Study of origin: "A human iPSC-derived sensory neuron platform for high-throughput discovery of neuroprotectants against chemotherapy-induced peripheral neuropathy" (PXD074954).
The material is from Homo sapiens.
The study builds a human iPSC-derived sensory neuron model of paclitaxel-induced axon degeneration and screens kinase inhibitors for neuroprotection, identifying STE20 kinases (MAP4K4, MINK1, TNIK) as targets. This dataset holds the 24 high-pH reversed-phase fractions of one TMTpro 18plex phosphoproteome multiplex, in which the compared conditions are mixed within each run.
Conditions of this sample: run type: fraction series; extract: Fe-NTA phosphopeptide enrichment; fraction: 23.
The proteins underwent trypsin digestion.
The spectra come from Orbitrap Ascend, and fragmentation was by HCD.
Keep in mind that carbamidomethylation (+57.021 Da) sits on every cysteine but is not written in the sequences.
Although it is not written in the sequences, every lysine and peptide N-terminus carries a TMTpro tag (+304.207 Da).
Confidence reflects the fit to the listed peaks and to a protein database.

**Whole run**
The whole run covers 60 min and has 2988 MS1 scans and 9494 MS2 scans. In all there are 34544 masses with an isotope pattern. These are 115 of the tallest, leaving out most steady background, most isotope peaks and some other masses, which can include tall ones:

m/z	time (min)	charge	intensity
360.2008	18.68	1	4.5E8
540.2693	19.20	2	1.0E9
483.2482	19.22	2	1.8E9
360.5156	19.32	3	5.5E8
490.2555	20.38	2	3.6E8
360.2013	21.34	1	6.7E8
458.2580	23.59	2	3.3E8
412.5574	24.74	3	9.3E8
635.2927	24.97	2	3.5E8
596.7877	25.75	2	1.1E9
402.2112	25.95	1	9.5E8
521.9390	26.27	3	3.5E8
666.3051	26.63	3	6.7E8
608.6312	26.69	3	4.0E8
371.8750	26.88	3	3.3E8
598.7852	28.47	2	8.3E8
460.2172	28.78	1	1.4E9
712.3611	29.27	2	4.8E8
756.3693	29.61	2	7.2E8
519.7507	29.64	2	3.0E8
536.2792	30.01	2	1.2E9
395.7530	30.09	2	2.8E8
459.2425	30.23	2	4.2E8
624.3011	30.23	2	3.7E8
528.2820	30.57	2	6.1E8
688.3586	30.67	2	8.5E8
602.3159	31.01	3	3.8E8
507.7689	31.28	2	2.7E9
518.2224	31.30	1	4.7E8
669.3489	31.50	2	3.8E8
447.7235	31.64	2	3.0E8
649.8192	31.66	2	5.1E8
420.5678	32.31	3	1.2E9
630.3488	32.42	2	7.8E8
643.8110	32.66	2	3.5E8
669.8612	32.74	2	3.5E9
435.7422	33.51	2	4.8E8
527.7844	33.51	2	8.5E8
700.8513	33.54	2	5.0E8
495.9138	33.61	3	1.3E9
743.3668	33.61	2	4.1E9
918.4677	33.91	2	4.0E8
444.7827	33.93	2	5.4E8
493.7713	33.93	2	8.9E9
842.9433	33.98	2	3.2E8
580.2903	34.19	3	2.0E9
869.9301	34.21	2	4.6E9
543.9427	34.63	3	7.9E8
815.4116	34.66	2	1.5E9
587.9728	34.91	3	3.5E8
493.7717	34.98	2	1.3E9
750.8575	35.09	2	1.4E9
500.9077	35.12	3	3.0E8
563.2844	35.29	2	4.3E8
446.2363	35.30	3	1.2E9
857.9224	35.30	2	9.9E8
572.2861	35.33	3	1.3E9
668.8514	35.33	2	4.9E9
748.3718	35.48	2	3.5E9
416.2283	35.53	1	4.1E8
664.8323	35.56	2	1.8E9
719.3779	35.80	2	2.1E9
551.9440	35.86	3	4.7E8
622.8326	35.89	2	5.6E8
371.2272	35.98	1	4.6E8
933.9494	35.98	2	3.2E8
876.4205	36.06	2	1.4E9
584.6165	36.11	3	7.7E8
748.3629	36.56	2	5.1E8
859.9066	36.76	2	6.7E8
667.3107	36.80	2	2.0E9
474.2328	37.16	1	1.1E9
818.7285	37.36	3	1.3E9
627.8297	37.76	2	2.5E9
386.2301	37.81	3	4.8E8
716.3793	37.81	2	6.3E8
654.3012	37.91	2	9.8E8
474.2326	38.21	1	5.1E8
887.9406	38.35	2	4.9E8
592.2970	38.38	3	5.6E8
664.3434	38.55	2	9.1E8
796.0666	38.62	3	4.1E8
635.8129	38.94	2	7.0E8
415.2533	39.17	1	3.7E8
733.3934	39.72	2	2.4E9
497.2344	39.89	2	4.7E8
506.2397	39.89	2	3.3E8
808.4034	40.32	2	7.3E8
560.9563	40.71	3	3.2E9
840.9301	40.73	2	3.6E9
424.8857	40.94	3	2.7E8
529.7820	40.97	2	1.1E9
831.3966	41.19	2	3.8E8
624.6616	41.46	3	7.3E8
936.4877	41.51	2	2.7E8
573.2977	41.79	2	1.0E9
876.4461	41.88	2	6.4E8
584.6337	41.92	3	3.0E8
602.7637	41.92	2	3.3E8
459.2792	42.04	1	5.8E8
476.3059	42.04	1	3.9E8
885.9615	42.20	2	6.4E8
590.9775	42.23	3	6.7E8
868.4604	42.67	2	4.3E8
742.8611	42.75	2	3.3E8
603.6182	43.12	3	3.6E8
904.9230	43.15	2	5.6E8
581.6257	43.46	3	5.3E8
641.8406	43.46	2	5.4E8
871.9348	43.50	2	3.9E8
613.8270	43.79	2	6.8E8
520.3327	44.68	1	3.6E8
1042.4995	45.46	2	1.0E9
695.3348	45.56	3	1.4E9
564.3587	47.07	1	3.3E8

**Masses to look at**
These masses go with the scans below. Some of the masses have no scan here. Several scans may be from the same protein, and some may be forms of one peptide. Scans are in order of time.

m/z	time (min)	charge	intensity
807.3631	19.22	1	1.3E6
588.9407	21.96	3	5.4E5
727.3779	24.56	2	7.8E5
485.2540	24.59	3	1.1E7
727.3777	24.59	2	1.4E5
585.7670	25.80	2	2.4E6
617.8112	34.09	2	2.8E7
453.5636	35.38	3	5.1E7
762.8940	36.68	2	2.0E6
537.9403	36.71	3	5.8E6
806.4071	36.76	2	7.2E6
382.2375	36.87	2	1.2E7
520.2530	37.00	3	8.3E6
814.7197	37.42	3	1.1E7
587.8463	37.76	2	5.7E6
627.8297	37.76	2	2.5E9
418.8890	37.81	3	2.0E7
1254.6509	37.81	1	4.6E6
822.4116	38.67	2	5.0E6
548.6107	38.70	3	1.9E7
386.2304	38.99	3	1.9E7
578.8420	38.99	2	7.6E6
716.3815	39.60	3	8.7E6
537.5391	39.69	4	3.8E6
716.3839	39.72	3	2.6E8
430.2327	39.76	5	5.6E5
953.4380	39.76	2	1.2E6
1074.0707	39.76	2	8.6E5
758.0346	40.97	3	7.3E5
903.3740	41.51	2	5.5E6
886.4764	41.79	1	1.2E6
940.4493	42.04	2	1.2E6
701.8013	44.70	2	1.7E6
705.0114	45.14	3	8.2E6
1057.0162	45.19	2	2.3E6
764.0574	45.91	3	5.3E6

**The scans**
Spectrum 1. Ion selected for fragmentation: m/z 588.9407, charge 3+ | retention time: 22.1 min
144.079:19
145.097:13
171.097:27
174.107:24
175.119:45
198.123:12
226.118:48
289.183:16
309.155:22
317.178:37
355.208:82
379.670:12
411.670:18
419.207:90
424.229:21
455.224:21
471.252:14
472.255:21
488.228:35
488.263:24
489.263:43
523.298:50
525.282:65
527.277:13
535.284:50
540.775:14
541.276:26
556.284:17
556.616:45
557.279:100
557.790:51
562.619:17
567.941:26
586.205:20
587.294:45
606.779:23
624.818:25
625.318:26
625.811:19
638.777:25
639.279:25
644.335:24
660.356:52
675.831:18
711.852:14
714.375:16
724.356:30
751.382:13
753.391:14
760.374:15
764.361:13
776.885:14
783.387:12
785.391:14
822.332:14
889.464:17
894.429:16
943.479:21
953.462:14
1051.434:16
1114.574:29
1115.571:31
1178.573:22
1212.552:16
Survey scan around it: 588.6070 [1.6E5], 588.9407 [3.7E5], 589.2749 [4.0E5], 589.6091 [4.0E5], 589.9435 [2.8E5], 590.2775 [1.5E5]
Candidates, best first: unknown

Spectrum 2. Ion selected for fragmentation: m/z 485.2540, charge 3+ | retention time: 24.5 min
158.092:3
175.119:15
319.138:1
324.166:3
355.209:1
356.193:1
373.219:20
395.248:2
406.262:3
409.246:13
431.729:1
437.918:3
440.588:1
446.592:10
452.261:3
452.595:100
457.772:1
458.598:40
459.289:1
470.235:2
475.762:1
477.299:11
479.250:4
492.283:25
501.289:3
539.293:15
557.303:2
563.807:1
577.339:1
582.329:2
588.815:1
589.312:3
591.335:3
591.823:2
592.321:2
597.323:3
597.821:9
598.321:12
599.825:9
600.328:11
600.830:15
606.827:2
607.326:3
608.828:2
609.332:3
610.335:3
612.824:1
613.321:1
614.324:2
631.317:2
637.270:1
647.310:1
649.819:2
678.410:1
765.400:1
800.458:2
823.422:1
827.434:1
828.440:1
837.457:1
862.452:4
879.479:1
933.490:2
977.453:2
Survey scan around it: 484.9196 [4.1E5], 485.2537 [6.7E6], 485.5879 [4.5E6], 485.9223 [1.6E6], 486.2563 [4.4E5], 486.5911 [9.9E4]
Candidates, best first: {"TAPSRPS[Phospho]PTR": "99%"}
Source protein: Nuclear receptor coactivator 5 (NCOA5, Q9HCD5)
What each peak is: y(1) (175.12) | y(3) (373.22) | y(5) (637.27) | y(5)++ (319.14) | y(8) (977.45) | b(1) (406.26) | b(2) (477.30) | b(5)++ (409.25) | b(6)++ (457.77) | y(1)-NH3 (158.09) | y(3)-H2O (355.21) | y(3)-NH3 (356.19) | y(5)-H3PO4 (539.29) | y(8)-H3PO4 (879.48) | y(9)-H3PO4++ (475.76) | b(2)-H2O (459.29) | b(5)-NH3 (800.46) | b(7)-H3PO4++ (492.28) | b(9)-H3PO4++ (591.34) | b(9)-H2O++ (631.32) | prec-H3PO4+++ (452.60) | prec-H2O+++ (479.25)

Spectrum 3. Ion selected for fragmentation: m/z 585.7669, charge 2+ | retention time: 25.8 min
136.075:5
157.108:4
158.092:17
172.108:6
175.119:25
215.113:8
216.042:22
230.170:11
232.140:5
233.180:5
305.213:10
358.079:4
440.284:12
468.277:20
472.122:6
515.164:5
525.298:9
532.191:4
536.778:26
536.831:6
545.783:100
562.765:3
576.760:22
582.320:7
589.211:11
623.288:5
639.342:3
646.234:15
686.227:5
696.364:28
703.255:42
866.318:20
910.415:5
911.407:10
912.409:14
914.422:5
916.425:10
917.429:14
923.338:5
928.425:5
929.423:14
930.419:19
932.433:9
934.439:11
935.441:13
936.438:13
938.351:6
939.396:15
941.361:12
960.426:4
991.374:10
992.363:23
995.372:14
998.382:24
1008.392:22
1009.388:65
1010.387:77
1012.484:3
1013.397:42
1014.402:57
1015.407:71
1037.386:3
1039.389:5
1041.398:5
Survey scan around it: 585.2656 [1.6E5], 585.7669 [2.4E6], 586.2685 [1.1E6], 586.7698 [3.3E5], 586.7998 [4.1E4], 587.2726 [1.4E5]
Candidates, best first: {"YGGGGY[Phospho]GR": "99%"}
Source protein: Serine/arginine-rich splicing factor 2 (SRSF2, Q01130)
What each peak is: y(1) (175.12) | y(2) (232.14) | y(4) (532.19) | y(5) (589.21) | y(6) (646.23) | y(7) (703.26) | b(1) (468.28) | b(2) (525.30) | b(3) (582.32) | b(4) (639.34) | b(5) (696.36) | b(6) (939.40) | y(1)-H2O (157.11) | y(1)-NH3 (158.09) | y(2)-NH3 (215.11) | y(4)-NH3 (515.16) | y(7)-NH3 (686.23) | a(1) (440.28) | prec-H3PO4++ (536.78) | prec-H2O++ (576.76) | int. GGY[Phospho] (358.08) | imm. Y (136.08) | imm. Y(ph) (216.04) | intact tag (305.21)

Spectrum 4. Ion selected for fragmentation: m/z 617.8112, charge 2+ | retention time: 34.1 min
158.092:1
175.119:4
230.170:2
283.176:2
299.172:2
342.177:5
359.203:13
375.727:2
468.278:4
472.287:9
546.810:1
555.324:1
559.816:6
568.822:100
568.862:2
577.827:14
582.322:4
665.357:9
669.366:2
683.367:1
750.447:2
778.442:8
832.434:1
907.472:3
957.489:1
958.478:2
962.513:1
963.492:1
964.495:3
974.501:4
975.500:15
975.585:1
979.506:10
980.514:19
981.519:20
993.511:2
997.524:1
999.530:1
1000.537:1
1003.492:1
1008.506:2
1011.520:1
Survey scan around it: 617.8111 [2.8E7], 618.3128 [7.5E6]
Candidates, best first: {"YNT[Phospho]LPSR": "99%"}
Source protein: Formin-like protein 2 (FMNL2, Q96PY5)
What each peak is: y(1) (175.12) | y(3) (359.20) | y(4) (472.29) | b(1) (468.28) | b(2) (582.32) | y(1)-NH3 (158.09) | y(3)-NH3 (342.18) | y(5)-H3PO4 (555.32) | y(6)-H3PO4 (669.37) | b(3)-H3PO4 (665.36) | b(4)-H3PO4 (778.44) | prec-H3PO4++ (568.82)

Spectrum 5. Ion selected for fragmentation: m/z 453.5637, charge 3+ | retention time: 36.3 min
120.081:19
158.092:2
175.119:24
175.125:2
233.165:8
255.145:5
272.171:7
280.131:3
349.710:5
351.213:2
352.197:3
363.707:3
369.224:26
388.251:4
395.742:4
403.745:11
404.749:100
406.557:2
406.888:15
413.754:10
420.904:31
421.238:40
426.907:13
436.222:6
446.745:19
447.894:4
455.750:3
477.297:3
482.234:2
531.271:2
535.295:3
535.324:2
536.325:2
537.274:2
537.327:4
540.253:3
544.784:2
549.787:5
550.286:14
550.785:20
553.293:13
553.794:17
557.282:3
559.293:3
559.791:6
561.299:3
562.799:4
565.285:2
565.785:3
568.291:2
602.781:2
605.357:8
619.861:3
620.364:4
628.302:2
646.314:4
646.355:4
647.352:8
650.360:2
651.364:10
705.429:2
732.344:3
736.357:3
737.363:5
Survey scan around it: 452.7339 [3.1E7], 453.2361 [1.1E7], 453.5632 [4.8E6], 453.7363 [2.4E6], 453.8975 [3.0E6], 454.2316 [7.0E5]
Candidates, best first: not identified

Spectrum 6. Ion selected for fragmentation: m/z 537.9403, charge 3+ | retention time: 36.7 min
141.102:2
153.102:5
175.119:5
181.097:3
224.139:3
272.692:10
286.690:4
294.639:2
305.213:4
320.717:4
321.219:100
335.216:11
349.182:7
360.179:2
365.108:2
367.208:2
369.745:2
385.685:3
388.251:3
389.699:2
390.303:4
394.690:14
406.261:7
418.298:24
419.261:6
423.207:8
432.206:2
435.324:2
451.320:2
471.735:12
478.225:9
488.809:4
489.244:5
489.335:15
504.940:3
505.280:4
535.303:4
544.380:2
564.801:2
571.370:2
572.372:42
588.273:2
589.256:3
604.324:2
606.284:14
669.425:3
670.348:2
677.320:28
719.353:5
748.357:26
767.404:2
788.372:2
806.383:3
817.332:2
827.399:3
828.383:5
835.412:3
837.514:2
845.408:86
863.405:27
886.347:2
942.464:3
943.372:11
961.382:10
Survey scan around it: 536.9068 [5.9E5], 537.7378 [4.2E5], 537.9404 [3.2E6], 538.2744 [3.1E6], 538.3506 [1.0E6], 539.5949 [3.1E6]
Candidates, best first: {"LAT[Phospho]PPAAQESSR": "99%"}
Source protein: Helicase ARIP4 (RAD54L2, Q9Y4B4)
What each peak is: y(1) (175.12) | y(3) (349.18) | y(4) (478.23) | y(5) (606.28) | y(6) (677.32) | y(7) (748.36) | y(8) (845.41) | y(8)++ (423.21) | y(9) (942.46) | y(9)++ (471.74) | b(1) (418.30) | b(2) (489.34) | b(3) (670.35) | b(4) (767.40) | y(5)-H2O (588.27) | y(5)-NH3 (589.26) | y(5)-H2O++ (294.64) | y(8)-H2O (827.40) | y(8)-NH3 (828.38) | b(3)-H3PO4 (572.37) | b(4)-H3PO4 (669.43) | b(6)-H3PO4 (837.51) | a(1) (390.30) | prec-H3PO4+++ (505.28) | intact tag (305.21)

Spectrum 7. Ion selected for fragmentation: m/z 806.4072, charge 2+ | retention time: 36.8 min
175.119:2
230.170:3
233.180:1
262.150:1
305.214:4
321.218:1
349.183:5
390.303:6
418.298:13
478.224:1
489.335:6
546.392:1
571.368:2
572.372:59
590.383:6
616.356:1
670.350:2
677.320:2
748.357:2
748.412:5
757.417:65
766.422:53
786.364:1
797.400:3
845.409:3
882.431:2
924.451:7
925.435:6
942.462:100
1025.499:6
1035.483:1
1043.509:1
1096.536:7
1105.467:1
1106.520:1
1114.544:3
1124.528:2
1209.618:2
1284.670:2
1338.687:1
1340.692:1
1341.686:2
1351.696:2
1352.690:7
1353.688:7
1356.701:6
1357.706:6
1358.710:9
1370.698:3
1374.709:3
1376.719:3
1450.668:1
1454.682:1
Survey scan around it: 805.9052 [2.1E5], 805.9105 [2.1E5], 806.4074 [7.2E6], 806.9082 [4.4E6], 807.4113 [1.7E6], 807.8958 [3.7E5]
The same neutral mass as scan 6, at another charge and at about the same time. The peaks in common include that scan's b(3), y(1), y(3), y(4), y(6), y(7), y(8) and y(9).
Candidates, best first: {"LAT[Phospho]PPAAQESSR": "99%"}
Source protein: Helicase ARIP4 (RAD54L2, Q9Y4B4)
What each peak is: y(1) (175.12) | y(2) (262.15) | y(3) (349.18) | y(4) (478.22) | y(6) (677.32) | y(7) (748.36) | y(8) (845.41) | y(9) (942.46) | b(1) (418.30) | b(2) (489.34) | b(3) (670.35) | y(9)-H2O (924.45) | y(9)-NH3 (925.44) | y(10)-H3PO4 (1025.50) | y(10)-H2O (1105.47) | y(11)-H3PO4 (1096.54) | b(3)-H3PO4 (572.37) | a(1) (390.30) | prec-H3PO4++ (757.42) | prec-H2O++ (797.40) | intact tag (305.21)

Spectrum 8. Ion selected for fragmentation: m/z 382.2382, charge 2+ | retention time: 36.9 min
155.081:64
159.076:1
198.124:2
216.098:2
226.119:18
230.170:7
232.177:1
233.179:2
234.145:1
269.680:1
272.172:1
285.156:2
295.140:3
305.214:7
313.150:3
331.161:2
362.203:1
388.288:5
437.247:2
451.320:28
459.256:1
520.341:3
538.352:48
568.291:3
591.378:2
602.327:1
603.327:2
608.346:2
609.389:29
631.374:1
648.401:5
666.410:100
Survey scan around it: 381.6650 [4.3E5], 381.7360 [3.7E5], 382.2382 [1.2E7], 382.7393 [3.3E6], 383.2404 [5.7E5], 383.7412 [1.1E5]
Candidates, best first: no confident match

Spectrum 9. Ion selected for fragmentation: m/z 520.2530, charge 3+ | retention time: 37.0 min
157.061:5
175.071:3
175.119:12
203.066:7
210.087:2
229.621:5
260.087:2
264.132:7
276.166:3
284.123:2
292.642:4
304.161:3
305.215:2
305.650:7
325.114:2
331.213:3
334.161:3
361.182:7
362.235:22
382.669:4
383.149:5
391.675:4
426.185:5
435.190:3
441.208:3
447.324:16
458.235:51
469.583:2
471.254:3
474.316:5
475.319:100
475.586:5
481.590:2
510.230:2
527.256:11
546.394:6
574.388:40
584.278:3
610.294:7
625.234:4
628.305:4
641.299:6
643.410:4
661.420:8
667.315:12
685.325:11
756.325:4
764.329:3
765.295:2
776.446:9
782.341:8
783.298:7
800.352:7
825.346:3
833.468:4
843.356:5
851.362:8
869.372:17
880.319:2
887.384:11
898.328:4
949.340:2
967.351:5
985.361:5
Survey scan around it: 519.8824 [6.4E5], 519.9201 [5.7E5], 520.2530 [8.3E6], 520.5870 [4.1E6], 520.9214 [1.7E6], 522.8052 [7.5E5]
Candidates, best first: {"GLVSDGTS[Phospho]PGER": "99%"}
Source protein: SH2B adapter protein 1 (SH2B1, Q9NRF2)
What each peak is: y(1) (175.12) | y(2) (304.16) | y(3) (361.18) | y(4) (458.24) | y(4)++ (229.62) | y(5) (625.23) | y(7) (783.30) | y(8) (898.33) | y(9) (985.36) | b(1) (362.24) | b(2) (475.32) | b(3) (574.39) | b(4) (661.42) | b(5) (776.45) | b(6) (833.47) | y(4)-NH3 (441.21) | y(5)-H3PO4 (527.26) | y(5)-H3PO4++ (264.13) | y(6)-H3PO4 (628.31) | y(7)-H3PO4 (685.33) | y(7)-H2O (765.30) | y(7)-H2O++ (383.15) | y(8)-H3PO4 (800.35) | y(8)-H2O (880.32) | y(9)-H3PO4 (887.38) | y(9)-H2O (967.35) | b(4)-H2O (643.41) | a(2) (447.32) | a(3) (546.39) | int. SD-CO (175.07) | int. SD (203.07) | int. SDG (260.09) | int. PGE (284.12) | intact tag (305.22)

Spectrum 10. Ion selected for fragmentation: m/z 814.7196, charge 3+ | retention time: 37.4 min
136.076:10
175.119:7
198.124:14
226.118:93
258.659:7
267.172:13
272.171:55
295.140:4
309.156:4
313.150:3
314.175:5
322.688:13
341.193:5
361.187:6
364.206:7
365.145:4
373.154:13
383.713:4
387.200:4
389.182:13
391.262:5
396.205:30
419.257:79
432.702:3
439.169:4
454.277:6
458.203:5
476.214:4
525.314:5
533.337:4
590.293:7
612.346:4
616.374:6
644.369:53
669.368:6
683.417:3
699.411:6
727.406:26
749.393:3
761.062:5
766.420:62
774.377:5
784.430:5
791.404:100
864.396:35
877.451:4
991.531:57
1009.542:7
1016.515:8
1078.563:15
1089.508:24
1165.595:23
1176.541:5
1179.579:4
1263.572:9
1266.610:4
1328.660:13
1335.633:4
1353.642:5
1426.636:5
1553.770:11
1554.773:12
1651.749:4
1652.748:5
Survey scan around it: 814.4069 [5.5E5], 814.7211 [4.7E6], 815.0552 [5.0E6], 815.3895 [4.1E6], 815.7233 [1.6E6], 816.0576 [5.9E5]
Candidates, best first: {"NPQM[Oxidation]PQYSSPQPGSALS[Phospho]PR": "99%"}
Source protein: AT-rich interactive domain-containing protein 1A (ARID1A, O14497)
What each peak is: y(1) (175.12) | y(2) (272.17) | y(3) (439.17) | y(8) (864.40) | y(8)++ (432.70) | y(10) (1089.51) | y(11) (1176.54) | y(12) (1263.57) | y(13) (1426.64) | y(15) (1651.75) | b(1) (419.26) | b(3) (644.37) | b(4) (791.40) | b(6) (1016.52) | b(7) (1179.58) | b(8) (1266.61) | b(9) (1353.64) | y(3)-H3PO4 (341.19) | y(4)-H3PO4 (454.28) | y(5)-H3PO4 (525.31) | y(6)-H3PO4 (612.35) | y(7)-H3PO4 (669.37) | y(8)-H3PO4 (766.42) | y(8)-H3PO4++ (383.71) | y(10)-H3PO4 (991.53) | y(11)-H3PO4 (1078.56) | y(12)-H3PO4 (1165.60) | y(13)-H3PO4 (1328.66) | y(15)-H3PO4 (1553.77) | b(4)-CH4SO (727.41) | b(4)-NH3 (774.38) | b(9)-H2O (1335.63) | a(1) (391.26) | a(3) (616.37) | int. PQ-CO (198.12) | int. PQ (226.12) | int. SPQ-H2O (295.14) | int. SPQ (313.15) | int. PQM[Oxidation] (373.15) | int. PQY (389.18) | int. PQYS (476.21) | imm. Y (136.08) | y(15)-H3PO4 13C (1554.77) | y(15) 13C (1652.75)

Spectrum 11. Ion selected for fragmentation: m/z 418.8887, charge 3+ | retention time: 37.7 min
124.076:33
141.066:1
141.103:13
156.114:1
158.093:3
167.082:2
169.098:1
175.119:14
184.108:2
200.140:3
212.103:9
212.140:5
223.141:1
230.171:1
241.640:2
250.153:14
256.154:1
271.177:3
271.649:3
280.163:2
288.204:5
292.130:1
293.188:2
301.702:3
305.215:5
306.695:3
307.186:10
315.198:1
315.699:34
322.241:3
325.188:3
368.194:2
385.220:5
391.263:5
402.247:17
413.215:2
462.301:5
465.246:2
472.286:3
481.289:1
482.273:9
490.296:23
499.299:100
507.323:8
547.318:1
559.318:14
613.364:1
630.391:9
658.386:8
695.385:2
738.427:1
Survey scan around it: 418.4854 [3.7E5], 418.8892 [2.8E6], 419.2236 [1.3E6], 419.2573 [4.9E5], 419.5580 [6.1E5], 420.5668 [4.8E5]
Candidates, best first: {"NAS[Phospho]VPNLR": "99%"}
Source protein: Mitochondrial fission regulator 1-like (MTFR1L, Q9H019)
What each peak is: y(1) (175.12) | y(2) (288.20) | y(3) (402.25) | y(4) (499.30) | y(4)++ (250.15) | b(2) (490.30) | y(1)-NH3 (158.09) | y(2)-NH3 (271.18) | y(3)-NH3 (385.22) | y(4)-H2O (481.29) | y(4)-NH3 (482.27) | y(4)-NH3++ (241.64) | y(7)-H3PO4 (738.43) | b(2)-H2O (472.29) | b(3)-H3PO4 (559.32) | b(4)-H3PO4 (658.39) | a(1) (391.26) | a(2) (462.30) | prec-NH3+++ (413.22) | int. PN-CO (184.11) | int. PN (212.10) | int. PNL (325.19) | intact tag (305.22)

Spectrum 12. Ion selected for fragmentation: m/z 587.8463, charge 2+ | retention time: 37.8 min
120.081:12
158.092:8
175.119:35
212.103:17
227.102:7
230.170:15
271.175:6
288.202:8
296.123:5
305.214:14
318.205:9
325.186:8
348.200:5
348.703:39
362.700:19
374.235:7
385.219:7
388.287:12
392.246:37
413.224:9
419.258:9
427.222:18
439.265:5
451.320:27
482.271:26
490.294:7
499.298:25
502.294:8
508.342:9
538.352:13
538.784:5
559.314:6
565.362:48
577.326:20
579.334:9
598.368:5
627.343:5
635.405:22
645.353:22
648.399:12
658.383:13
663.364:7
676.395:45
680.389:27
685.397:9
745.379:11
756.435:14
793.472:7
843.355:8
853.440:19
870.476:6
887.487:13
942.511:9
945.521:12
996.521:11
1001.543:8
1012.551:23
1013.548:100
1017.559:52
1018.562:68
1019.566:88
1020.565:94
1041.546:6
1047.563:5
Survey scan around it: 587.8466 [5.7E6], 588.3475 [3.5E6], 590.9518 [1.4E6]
Relative to scan 11, this peptide measures about 79.97 Da lighter. Recurring here: that scan's b(2), y(1), y(2) and y(4).
Candidates, best first: {"NASVPNLR": "99%"}
Source protein: Mitochondrial fission regulator 1-like (MTFR1L, Q9H019)
What each peak is: y(1) (175.12) | y(2) (288.20) | y(4) (499.30) | y(5) (598.37) | y(6) (685.40) | y(7) (756.44) | b(1) (419.26) | b(2) (490.29) | b(3) (577.33) | b(4) (676.40) | b(6) (887.49) | y(1)-NH3 (158.09) | y(2)-NH3 (271.18) | y(3)-NH3 (385.22) | y(4)-NH3 (482.27) | b(3)-H2O (559.31) | b(4)-H2O (658.38) | a(4) (648.40) | prec-NH3++ (579.33) | int. PNL (325.19) | intact tag (305.21)

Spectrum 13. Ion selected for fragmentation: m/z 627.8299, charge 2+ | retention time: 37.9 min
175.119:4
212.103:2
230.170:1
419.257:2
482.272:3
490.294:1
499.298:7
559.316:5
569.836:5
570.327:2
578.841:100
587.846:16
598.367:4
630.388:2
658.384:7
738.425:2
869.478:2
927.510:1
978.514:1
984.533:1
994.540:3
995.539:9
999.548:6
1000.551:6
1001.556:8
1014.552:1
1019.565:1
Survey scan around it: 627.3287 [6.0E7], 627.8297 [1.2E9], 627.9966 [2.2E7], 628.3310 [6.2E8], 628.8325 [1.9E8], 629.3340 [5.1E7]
Same neutral mass as scan 11, in a different charge state and at about the same time. Shared peaks include scan 11's b(2), y(1) and y(4).
Candidates, best first: {"NAS[Phospho]VPNLR": "99%"}
Source protein: Mitochondrial fission regulator 1-like (MTFR1L, Q9H019)
What each peak is: y(1) (175.12) | y(4) (499.30) | y(5) (598.37) | b(1) (419.26) | b(2) (490.29) | y(4)-NH3 (482.27) | y(7)-H3PO4 (738.43) | b(3)-H3PO4 (559.32) | b(4)-H3PO4 (658.38) | b(6)-H3PO4 (869.48) | prec-H3PO4++ (578.84) | int. PN (212.10)

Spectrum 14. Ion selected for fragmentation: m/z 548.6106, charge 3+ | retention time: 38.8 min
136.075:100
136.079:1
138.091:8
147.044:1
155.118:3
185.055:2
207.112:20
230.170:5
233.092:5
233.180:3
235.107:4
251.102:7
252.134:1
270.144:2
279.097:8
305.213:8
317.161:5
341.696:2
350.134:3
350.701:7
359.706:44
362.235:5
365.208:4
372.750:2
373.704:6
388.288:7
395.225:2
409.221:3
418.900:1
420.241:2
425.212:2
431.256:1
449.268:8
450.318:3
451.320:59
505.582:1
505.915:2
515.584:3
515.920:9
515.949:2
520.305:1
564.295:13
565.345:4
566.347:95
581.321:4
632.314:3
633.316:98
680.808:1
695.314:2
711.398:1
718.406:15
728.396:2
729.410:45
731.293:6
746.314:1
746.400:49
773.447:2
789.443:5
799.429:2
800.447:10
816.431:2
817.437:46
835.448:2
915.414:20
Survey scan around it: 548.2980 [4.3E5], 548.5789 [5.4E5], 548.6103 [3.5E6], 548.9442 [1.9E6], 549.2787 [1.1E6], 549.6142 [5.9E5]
Candidates, best first: {"GSDS[Phospho]IAYDK": "99%"}
Source protein: Alpha-adducin (ADD1, P35611)
What each peak is: y(1) (451.32) | y(2) (566.35) | y(3) (729.41) | y(3)++ (365.21) | y(4) (800.45) | b(1) (362.24) | b(2) (449.27) | b(3) (564.30) | b(4) (731.29) | b(6) (915.41) | y(3)-H2O (711.40) | b(2)-H2O (431.26) | b(4)-H3PO4 (633.32) | b(5)-H3PO4 (746.40) | b(6)-H3PO4 (817.44) | prec-H3PO4+++ (515.95) | int. AY-CO (207.11) | int. AY (235.11) | int. YD-CO (251.10) | int. YD (279.10) | int. AYD (350.13) | imm. Y (136.08) | intact tag (305.21)

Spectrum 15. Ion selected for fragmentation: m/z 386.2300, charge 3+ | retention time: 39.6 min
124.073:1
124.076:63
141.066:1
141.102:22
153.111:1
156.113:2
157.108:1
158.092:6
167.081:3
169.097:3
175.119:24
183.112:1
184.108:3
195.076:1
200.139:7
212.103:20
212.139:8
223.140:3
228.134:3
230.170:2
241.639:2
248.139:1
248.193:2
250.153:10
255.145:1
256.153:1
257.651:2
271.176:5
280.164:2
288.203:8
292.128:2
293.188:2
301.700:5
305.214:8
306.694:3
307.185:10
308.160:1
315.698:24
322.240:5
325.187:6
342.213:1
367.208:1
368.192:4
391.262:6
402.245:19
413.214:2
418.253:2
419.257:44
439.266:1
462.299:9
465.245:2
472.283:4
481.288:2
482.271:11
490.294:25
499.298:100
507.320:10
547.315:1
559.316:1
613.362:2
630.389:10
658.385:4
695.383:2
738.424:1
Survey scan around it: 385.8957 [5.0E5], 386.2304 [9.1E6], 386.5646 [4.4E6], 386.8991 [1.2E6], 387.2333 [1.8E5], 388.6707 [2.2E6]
Against scan 12, the neutral mass is about 18.01 Da lighter. Recurring here: scan 12's b(1), b(2), y(1), y(2) and y(4). Moved by the same mass: that scan's b(3) to 559.32, b(4) to 658.39, y(7) to 738.42.
Candidates, best first: {"NAS[Dehydrated]VPNLR": "90%"}
Source protein: Mitochondrial fission regulator 1-like (MTFR1L, Q9H019)
What each peak is: y(1) (175.12) | y(2) (288.20) | y(3) (402.25) | y(4) (499.30) | y(4)++ (250.15) | y(7) (738.42) | b(1) (419.26) | b(2) (490.29) | b(3) (559.32) | b(4) (658.39) | y(1)-H2O (157.11) | y(1)-NH3 (158.09) | y(2)-NH3 (271.18) | y(4)-H2O (481.29) | y(4)-NH3 (482.27) | y(4)-NH3++ (241.64) | b(2)-H2O (472.28) | a(1) (391.26) | a(2) (462.30) | a(4) (630.39) | int. AS[Dehydrated] (141.07) | int. S[Dehydrated]V-CO (141.10) | int. S[Dehydrated]V (169.10) | int. PN-CO (184.11) | int. NL-CO (200.14) | int. PN (212.10) | int. NL (228.13) | int. PNL (325.19) | intact tag (305.21)

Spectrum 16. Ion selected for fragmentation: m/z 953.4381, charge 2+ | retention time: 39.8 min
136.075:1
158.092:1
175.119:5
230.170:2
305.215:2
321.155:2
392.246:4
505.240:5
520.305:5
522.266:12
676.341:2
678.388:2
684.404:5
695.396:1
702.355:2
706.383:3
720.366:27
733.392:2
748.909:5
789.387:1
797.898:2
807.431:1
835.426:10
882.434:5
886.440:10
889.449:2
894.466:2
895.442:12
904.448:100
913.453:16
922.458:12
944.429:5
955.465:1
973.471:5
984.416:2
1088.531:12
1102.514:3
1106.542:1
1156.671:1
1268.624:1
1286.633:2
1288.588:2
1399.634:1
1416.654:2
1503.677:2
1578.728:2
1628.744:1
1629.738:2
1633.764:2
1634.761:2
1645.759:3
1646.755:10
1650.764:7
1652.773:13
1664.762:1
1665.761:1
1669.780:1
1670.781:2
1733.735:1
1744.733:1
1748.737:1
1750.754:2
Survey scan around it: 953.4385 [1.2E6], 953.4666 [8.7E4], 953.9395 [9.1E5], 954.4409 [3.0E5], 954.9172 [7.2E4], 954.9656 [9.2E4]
Candidates, best first: {"SQWESPS[Phospho]PTPSYR": "90%", "SQWESPSPT[Phospho]PSYR": "5%"}
Source protein: Pre-mRNA-splicing factor ATP-dependent RNA helicase PRP16 (DHX38, Q92620)
What each peak is under the best match: y(1) (175.12) | y(4) (522.27) | y(6) (720.37) | y(8) (984.42) | b(1) (392.25) | b(2) (520.31) | b(3) (706.38) | b(4) (835.43) | b(5) (922.46) | y(1)-NH3 (158.09) | y(2)-NH3 (321.16) | y(4)-NH3 (505.24) | y(6)-H2O (702.36) | y(7)-H3PO4 (789.39) | y(8)-H3PO4 (886.44) | y(9)-H3PO4 (973.47) | y(10)-H3PO4 (1102.51) | y(11)-H3PO4 (1288.59) | y(12)-H3PO4 (1416.65) | b(7)-H3PO4 (1088.53) | b(9)-H3PO4 (1286.63) | a(3) (678.39) | a(4) (807.43) | a(5) (894.47) | prec-H3PO4++ (904.45) | prec-H2O++ (944.43) | imm. Y (136.08) | intact tag (305.22)

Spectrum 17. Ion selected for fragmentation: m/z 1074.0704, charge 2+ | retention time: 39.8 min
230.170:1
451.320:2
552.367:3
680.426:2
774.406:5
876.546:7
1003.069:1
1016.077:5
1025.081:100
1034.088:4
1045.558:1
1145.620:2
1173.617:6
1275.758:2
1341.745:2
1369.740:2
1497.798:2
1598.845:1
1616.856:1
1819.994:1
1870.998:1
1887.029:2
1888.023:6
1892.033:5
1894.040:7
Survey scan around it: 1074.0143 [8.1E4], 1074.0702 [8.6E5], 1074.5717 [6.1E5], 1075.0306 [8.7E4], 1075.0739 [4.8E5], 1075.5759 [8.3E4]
Candidates, best first: {"S[Phospho]REDLSAQPVQTK": "98%"}
Source protein: Tight junction protein 1 (TJP1, Q07157)
What each peak is: y(1) (451.32) | y(2) (552.37) | y(3) (680.43) | y(5) (876.55) | y(9) (1275.76) | b(4)-H3PO4 (774.41) | b(7)-H3PO4 (1045.56) | b(8)-H3PO4 (1173.62) | b(10)-H3PO4 (1369.74) | b(11)-H3PO4 (1497.80) | b(12)-H3PO4 (1598.85) | prec-H3PO4++ (1025.08)

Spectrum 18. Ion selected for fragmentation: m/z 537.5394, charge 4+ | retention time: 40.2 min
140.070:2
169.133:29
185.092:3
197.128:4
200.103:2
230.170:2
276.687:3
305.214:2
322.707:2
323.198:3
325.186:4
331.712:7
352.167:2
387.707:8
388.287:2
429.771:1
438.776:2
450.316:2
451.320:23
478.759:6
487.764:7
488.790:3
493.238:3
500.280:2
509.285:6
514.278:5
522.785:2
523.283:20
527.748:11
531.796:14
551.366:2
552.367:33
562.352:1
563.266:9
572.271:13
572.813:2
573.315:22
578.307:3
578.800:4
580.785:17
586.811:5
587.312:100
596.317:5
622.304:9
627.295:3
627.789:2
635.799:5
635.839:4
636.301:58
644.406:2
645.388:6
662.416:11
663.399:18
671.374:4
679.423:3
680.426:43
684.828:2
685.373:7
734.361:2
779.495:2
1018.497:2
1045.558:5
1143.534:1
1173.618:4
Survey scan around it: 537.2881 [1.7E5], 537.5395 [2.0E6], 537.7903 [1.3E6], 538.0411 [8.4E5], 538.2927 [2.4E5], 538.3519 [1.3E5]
Same neutral mass as scan 17, at another charge and at about the same time. Shared peaks include scan 17's y(1), y(2) and y(3).
Candidates, best first: {"S[Phospho]REDLSAQPVQTK": "98%"}
Source protein: Tight junction protein 1 (TJP1, Q07157)
What each peak is: y(1) (451.32) | y(2) (552.37) | y(2)++ (276.69) | y(3) (680.43) | y(4) (779.50) | y(5)++ (438.78) | b(5)++ (493.24) | b(7) (1143.53) | b(7)++ (572.27) | b(8)++ (636.30) | b(9)++ (684.83) | b(10)++ (734.36) | y(3)-H2O (662.42) | y(3)-NH3 (663.40) | y(3)-H2O++ (331.71) | y(5)-H2O++ (429.77) | b(4)-H3PO4++ (387.71) | b(6)-H3PO4++ (487.76) | b(6)-H2O++ (527.75) | b(7)-H3PO4 (1045.56) | b(7)-H3PO4++ (523.28) | b(7)-H2O++ (563.27) | b(8)-H3PO4 (1173.62) | b(8)-H3PO4++ (587.31) | b(8)-H2O++ (627.30) | b(8)-NH3++ (627.79) | b(9)-H3PO4++ (635.84) | b(10)-H3PO4++ (685.37) | int. PV-CO (169.13) | int. PV (197.13) | int. AQ (200.10) | int. QPV (325.19) | intact tag (305.21)

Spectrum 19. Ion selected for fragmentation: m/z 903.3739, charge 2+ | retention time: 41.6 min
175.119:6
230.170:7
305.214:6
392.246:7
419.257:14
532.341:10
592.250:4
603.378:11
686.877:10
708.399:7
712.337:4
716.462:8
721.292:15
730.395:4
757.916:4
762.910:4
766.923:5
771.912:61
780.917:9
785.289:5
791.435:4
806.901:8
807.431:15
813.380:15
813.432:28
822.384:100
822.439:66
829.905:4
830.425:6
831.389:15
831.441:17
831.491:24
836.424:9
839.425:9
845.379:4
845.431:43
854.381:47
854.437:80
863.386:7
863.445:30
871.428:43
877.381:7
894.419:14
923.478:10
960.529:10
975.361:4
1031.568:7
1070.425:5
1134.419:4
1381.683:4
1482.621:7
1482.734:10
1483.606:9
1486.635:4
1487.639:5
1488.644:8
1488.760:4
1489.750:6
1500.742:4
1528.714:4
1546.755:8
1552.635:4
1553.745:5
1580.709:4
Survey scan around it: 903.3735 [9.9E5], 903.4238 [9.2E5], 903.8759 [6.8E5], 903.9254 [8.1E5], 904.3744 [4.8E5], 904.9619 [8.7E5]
Candidates, best first: {"SLS[Phospho]FSDEM[Oxidation]SSCR": "85%", "SLSFS[Phospho]DEM[Oxidation]SSCR": "5%"}
Source protein: Protein FAM53B (FAM53B, Q14153)
What each peak is under the best match: y(1) (175.12) | y(6) (785.29) | y(9) (1134.42) | b(1) (392.25) | y(5)-CH4SO (592.25) | y(6)-CH4SO (721.29) | y(9)-CH4SO (1070.43) | b(6)-H3PO4 (923.48) | prec-H3PO4++ (854.38) | intact tag (305.21)

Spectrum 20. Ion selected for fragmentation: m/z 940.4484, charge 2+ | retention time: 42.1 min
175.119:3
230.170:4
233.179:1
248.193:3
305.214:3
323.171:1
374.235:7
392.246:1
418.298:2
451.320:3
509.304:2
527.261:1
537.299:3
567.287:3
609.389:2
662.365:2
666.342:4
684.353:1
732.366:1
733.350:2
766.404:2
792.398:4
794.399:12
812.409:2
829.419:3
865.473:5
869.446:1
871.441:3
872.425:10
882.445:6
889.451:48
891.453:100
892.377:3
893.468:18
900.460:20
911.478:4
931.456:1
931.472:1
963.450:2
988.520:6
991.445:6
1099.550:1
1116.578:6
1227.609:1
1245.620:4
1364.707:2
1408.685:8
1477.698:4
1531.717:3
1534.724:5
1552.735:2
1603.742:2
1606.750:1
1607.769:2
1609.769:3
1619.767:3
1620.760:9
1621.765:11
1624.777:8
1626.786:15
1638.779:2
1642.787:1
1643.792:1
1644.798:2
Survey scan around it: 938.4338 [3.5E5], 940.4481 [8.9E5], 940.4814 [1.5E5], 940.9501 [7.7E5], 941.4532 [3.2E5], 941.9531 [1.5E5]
Candidates, best first: {"S[Phospho]YEQVPPQGFTSR": "99%"}
Source protein: Tight junction protein 1 (TJP1, Q07157)
What each peak is: y(1) (175.12) | y(5) (567.29) | y(7) (792.40) | y(8) (889.45) | y(9) (988.52) | y(10) (1116.58) | y(11) (1245.62) | y(12) (1408.69) | b(4) (892.38) | b(5) (991.45) | y(8)-H2O (871.44) | y(8)-NH3 (872.43) | y(10)-NH3 (1099.55) | y(11)-H2O (1227.61) | b(2)-H3PO4 (537.30) | b(3)-H3PO4 (666.34) | b(4)-H3PO4 (794.40) | b(5)-H3PO4 (893.47) | a(5) (963.45) | prec-H3PO4++ (891.45) | int. PPQ (323.17) | int. PPQGF (527.26) | intact tag (305.21)

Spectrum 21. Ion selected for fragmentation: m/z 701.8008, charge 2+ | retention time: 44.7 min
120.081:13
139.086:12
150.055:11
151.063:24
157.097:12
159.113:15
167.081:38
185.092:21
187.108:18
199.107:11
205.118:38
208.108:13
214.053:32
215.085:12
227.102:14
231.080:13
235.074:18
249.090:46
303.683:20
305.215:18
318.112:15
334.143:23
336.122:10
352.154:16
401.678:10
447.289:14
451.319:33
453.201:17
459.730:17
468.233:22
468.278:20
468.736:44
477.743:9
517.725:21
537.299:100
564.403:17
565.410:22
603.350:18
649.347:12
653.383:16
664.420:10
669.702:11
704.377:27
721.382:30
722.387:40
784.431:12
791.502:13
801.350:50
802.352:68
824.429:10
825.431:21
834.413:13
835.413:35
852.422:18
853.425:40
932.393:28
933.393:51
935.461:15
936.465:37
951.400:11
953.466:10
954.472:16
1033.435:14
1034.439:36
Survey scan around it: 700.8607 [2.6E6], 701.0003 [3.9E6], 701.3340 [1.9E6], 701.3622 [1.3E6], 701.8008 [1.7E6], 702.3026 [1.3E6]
Candidates, best first: {"YS[Phospho]PSMTM[Oxidation]SV": "99%"}
Source protein: Single-stranded DNA-binding protein 2 (SSBP2, P81877) (or a close relative)
What each peak is: y(2) (205.12) | y(3) (352.15) | y(4) (453.20) | b(1) (468.28) | y(2)-H2O (187.11) | y(3)-H2O (334.14) | b(2)-H3PO4 (537.30) | b(4)-H3PO4 (721.38) | b(4)-H2O (801.35) | b(5)-H3PO4 (852.42) | b(5)-H2O (932.39) | b(6)-H3PO4 (953.47) | b(6)-H2O (1033.44) | int. TM[Oxidation]S-H2O (318.11) | int. TM[Oxidation]S (336.12) | intact tag (305.22)

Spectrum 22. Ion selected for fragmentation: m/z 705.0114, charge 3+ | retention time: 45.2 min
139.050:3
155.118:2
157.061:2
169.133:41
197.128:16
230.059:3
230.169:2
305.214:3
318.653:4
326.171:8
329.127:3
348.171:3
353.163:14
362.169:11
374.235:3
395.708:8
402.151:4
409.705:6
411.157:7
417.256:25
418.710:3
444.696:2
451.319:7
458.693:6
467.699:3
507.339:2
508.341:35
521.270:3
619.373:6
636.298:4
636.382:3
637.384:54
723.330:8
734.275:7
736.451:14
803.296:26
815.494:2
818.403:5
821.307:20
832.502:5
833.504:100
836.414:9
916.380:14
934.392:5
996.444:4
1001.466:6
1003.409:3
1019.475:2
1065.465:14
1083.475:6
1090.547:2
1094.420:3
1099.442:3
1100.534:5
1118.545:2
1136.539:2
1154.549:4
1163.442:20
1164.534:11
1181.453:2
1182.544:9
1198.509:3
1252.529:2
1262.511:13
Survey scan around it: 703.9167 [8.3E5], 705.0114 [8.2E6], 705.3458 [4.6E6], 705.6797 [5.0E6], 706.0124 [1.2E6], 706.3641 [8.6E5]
Candidates, best first: {"S[Phospho]M[Oxidation]DSLCSVPVEGK": "99%"}
Source protein: Rho GTPase-activating protein 31 (ARHGAP31, Q2M1Z3)
What each peak is: y(1) (451.32) | y(2) (508.34) | y(3) (637.38) | y(4) (736.45) | y(5) (833.50) | y(5)++ (417.26) | b(3) (734.28) | b(4) (821.31) | b(5) (934.39) | b(6) (1094.42) | b(7) (1181.45) | y(3)-H2O (619.37) | y(5)-H2O (815.49) | b(2)-H3PO4 (521.27) | b(3)-H3PO4 (636.30) | b(4)-H3PO4 (723.33) | b(4)-H2O (803.30) | b(5)-H3PO4 (836.41) | b(5)-H2O (916.38) | b(6)-H3PO4 (996.44) | b(7)-H3PO4 (1083.48) | b(7)-H2O (1163.44) | b(8)-H3PO4 (1182.54) | b(8)-H2O (1262.51) | int. VP-CO (169.13) | int. VP (197.13) | int. PVE (326.17) | intact tag (305.21)

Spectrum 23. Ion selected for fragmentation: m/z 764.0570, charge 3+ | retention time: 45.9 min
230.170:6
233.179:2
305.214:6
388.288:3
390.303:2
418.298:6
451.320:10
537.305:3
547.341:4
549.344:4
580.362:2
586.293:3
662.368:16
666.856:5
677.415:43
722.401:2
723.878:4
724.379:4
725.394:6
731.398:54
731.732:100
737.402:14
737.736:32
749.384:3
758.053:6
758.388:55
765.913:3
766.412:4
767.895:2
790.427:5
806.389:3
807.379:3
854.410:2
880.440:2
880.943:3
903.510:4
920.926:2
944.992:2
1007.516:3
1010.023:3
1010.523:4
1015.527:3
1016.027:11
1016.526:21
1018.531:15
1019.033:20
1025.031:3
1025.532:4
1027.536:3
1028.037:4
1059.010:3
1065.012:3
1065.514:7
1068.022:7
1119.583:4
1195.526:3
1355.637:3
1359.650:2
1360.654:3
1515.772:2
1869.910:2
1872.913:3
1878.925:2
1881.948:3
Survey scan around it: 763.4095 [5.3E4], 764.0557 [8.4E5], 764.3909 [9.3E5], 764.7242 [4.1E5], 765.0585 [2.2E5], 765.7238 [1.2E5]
Candidates, best first: {"LEDQLSEGRNS[Phospho]PEK": "99%"}
Source protein: Zinc finger protein 318 (ZNF318, Q5VUA4)
What each peak is: y(1) (451.32) | y(2) (580.36) | y(3) (677.42) | y(7)++ (586.29) | b(1) (418.30) | b(2) (547.34) | b(3) (662.37) | b(4) (790.43) | b(5) (903.51) | b(7) (1119.58) | b(9)++ (666.86) | b(10)++ (723.88) | b(11)++ (807.38) | y(7)-H3PO4++ (537.31) | y(11)-H3PO4++ (765.91) | y(11)-NH3++ (806.39) | b(11)-H3PO4 (1515.77) | a(1) (390.30) | prec-H3PO4+++ (731.40) | prec-H2O+++ (758.05) | prec-NH3+++ (758.39) | intact tag (305.21) | b(10)++ 13C (724.38) | prec-H3PO4+++ 13C (731.73) | y(11)-H3PO4++ 13C (766.41)

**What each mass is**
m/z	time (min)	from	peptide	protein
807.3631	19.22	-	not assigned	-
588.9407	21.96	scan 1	not assigned	-
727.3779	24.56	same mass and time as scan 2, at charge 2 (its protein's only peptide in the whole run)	TAPSRPS[Phospho]PTR	NCOA5 (rests on one peptide)
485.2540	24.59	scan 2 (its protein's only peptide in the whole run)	TAPSRPS[Phospho]PTR	NCOA5 (rests on one peptide)
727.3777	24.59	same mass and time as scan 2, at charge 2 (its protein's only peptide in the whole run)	TAPSRPS[Phospho]PTR	NCOA5 (rests on one peptide)
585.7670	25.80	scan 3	YGGGGY[Phospho]GR	SRSF2
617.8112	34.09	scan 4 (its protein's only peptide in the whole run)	YNT[Phospho]LPSR	FMNL2 (rests on one peptide)
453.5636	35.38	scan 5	not assigned	-
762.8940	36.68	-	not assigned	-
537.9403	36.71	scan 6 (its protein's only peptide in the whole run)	LAT[Phospho]PPAAQESSR	RAD54L2 (rests on one peptide)
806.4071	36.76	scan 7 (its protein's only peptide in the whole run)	LAT[Phospho]PPAAQESSR	RAD54L2 (rests on one peptide)
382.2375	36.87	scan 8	not assigned	-
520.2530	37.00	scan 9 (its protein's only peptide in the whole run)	GLVSDGTS[Phospho]PGER	SH2B1 (rests on one peptide)
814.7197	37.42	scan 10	NPQM[Oxidation]PQYSSPQPGSALS[Phospho]PR	ARID1A
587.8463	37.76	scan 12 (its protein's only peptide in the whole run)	NASVPNLR	MTFR1L (rests on one peptide)
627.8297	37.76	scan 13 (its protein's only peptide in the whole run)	NAS[Phospho]VPNLR	MTFR1L (rests on one peptide)
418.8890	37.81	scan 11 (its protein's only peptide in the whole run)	NAS[Phospho]VPNLR	MTFR1L (rests on one peptide)
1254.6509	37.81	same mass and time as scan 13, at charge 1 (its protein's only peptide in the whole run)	NAS[Phospho]VPNLR	MTFR1L (rests on one peptide)
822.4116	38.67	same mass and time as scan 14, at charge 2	GSDS[Phospho]IAYDK	ADD1
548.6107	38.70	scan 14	GSDS[Phospho]IAYDK	ADD1
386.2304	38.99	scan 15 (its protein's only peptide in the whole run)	NAS[Dehydrated]VPNLR	MTFR1L (rests on one peptide)
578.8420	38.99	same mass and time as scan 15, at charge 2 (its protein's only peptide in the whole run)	NAS[Dehydrated]VPNLR	MTFR1L (rests on one peptide)
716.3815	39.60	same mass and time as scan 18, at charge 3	S[Phospho]REDLSAQPVQTK	TJP1
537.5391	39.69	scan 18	S[Phospho]REDLSAQPVQTK	TJP1
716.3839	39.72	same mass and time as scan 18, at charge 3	S[Phospho]REDLSAQPVQTK	TJP1
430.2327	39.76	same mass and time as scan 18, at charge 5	S[Phospho]REDLSAQPVQTK	TJP1
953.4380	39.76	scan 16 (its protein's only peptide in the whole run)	SQWESPS[Phospho]PTPSYR (site uncertain)	DHX38 (rests on one peptide)
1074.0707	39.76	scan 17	S[Phospho]REDLSAQPVQTK	TJP1
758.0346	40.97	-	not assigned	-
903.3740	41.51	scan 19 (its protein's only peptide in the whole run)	SLS[Phospho]FSDEM[Oxidation]SSCR (site uncertain)	FAM53B (rests on one peptide)
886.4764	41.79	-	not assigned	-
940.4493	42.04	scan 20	S[Phospho]YEQVPPQGFTSR	TJP1
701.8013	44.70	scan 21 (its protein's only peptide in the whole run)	YS[Phospho]PSMTM[Oxidation]SV	SSBP2 (or a close relative) (rests on one peptide)
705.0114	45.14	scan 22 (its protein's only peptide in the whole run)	S[Phospho]M[Oxidation]DSLCSVPVEGK	ARHGAP31 (rests on one peptide)
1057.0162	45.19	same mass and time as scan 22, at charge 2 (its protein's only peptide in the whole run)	S[Phospho]M[Oxidation]DSLCSVPVEGK	ARHGAP31 (rests on one peptide)
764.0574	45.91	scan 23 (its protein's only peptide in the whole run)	LEDQLSEGRNS[Phospho]PEK	ZNF318 (rests on one peptide)

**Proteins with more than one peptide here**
- Scans 17, 18 and 20: 2 peptides of Tight junction protein 1 (TJP1, Q07157). These scans cover residues 617-629 and 1198-1210 of its 1748 residues.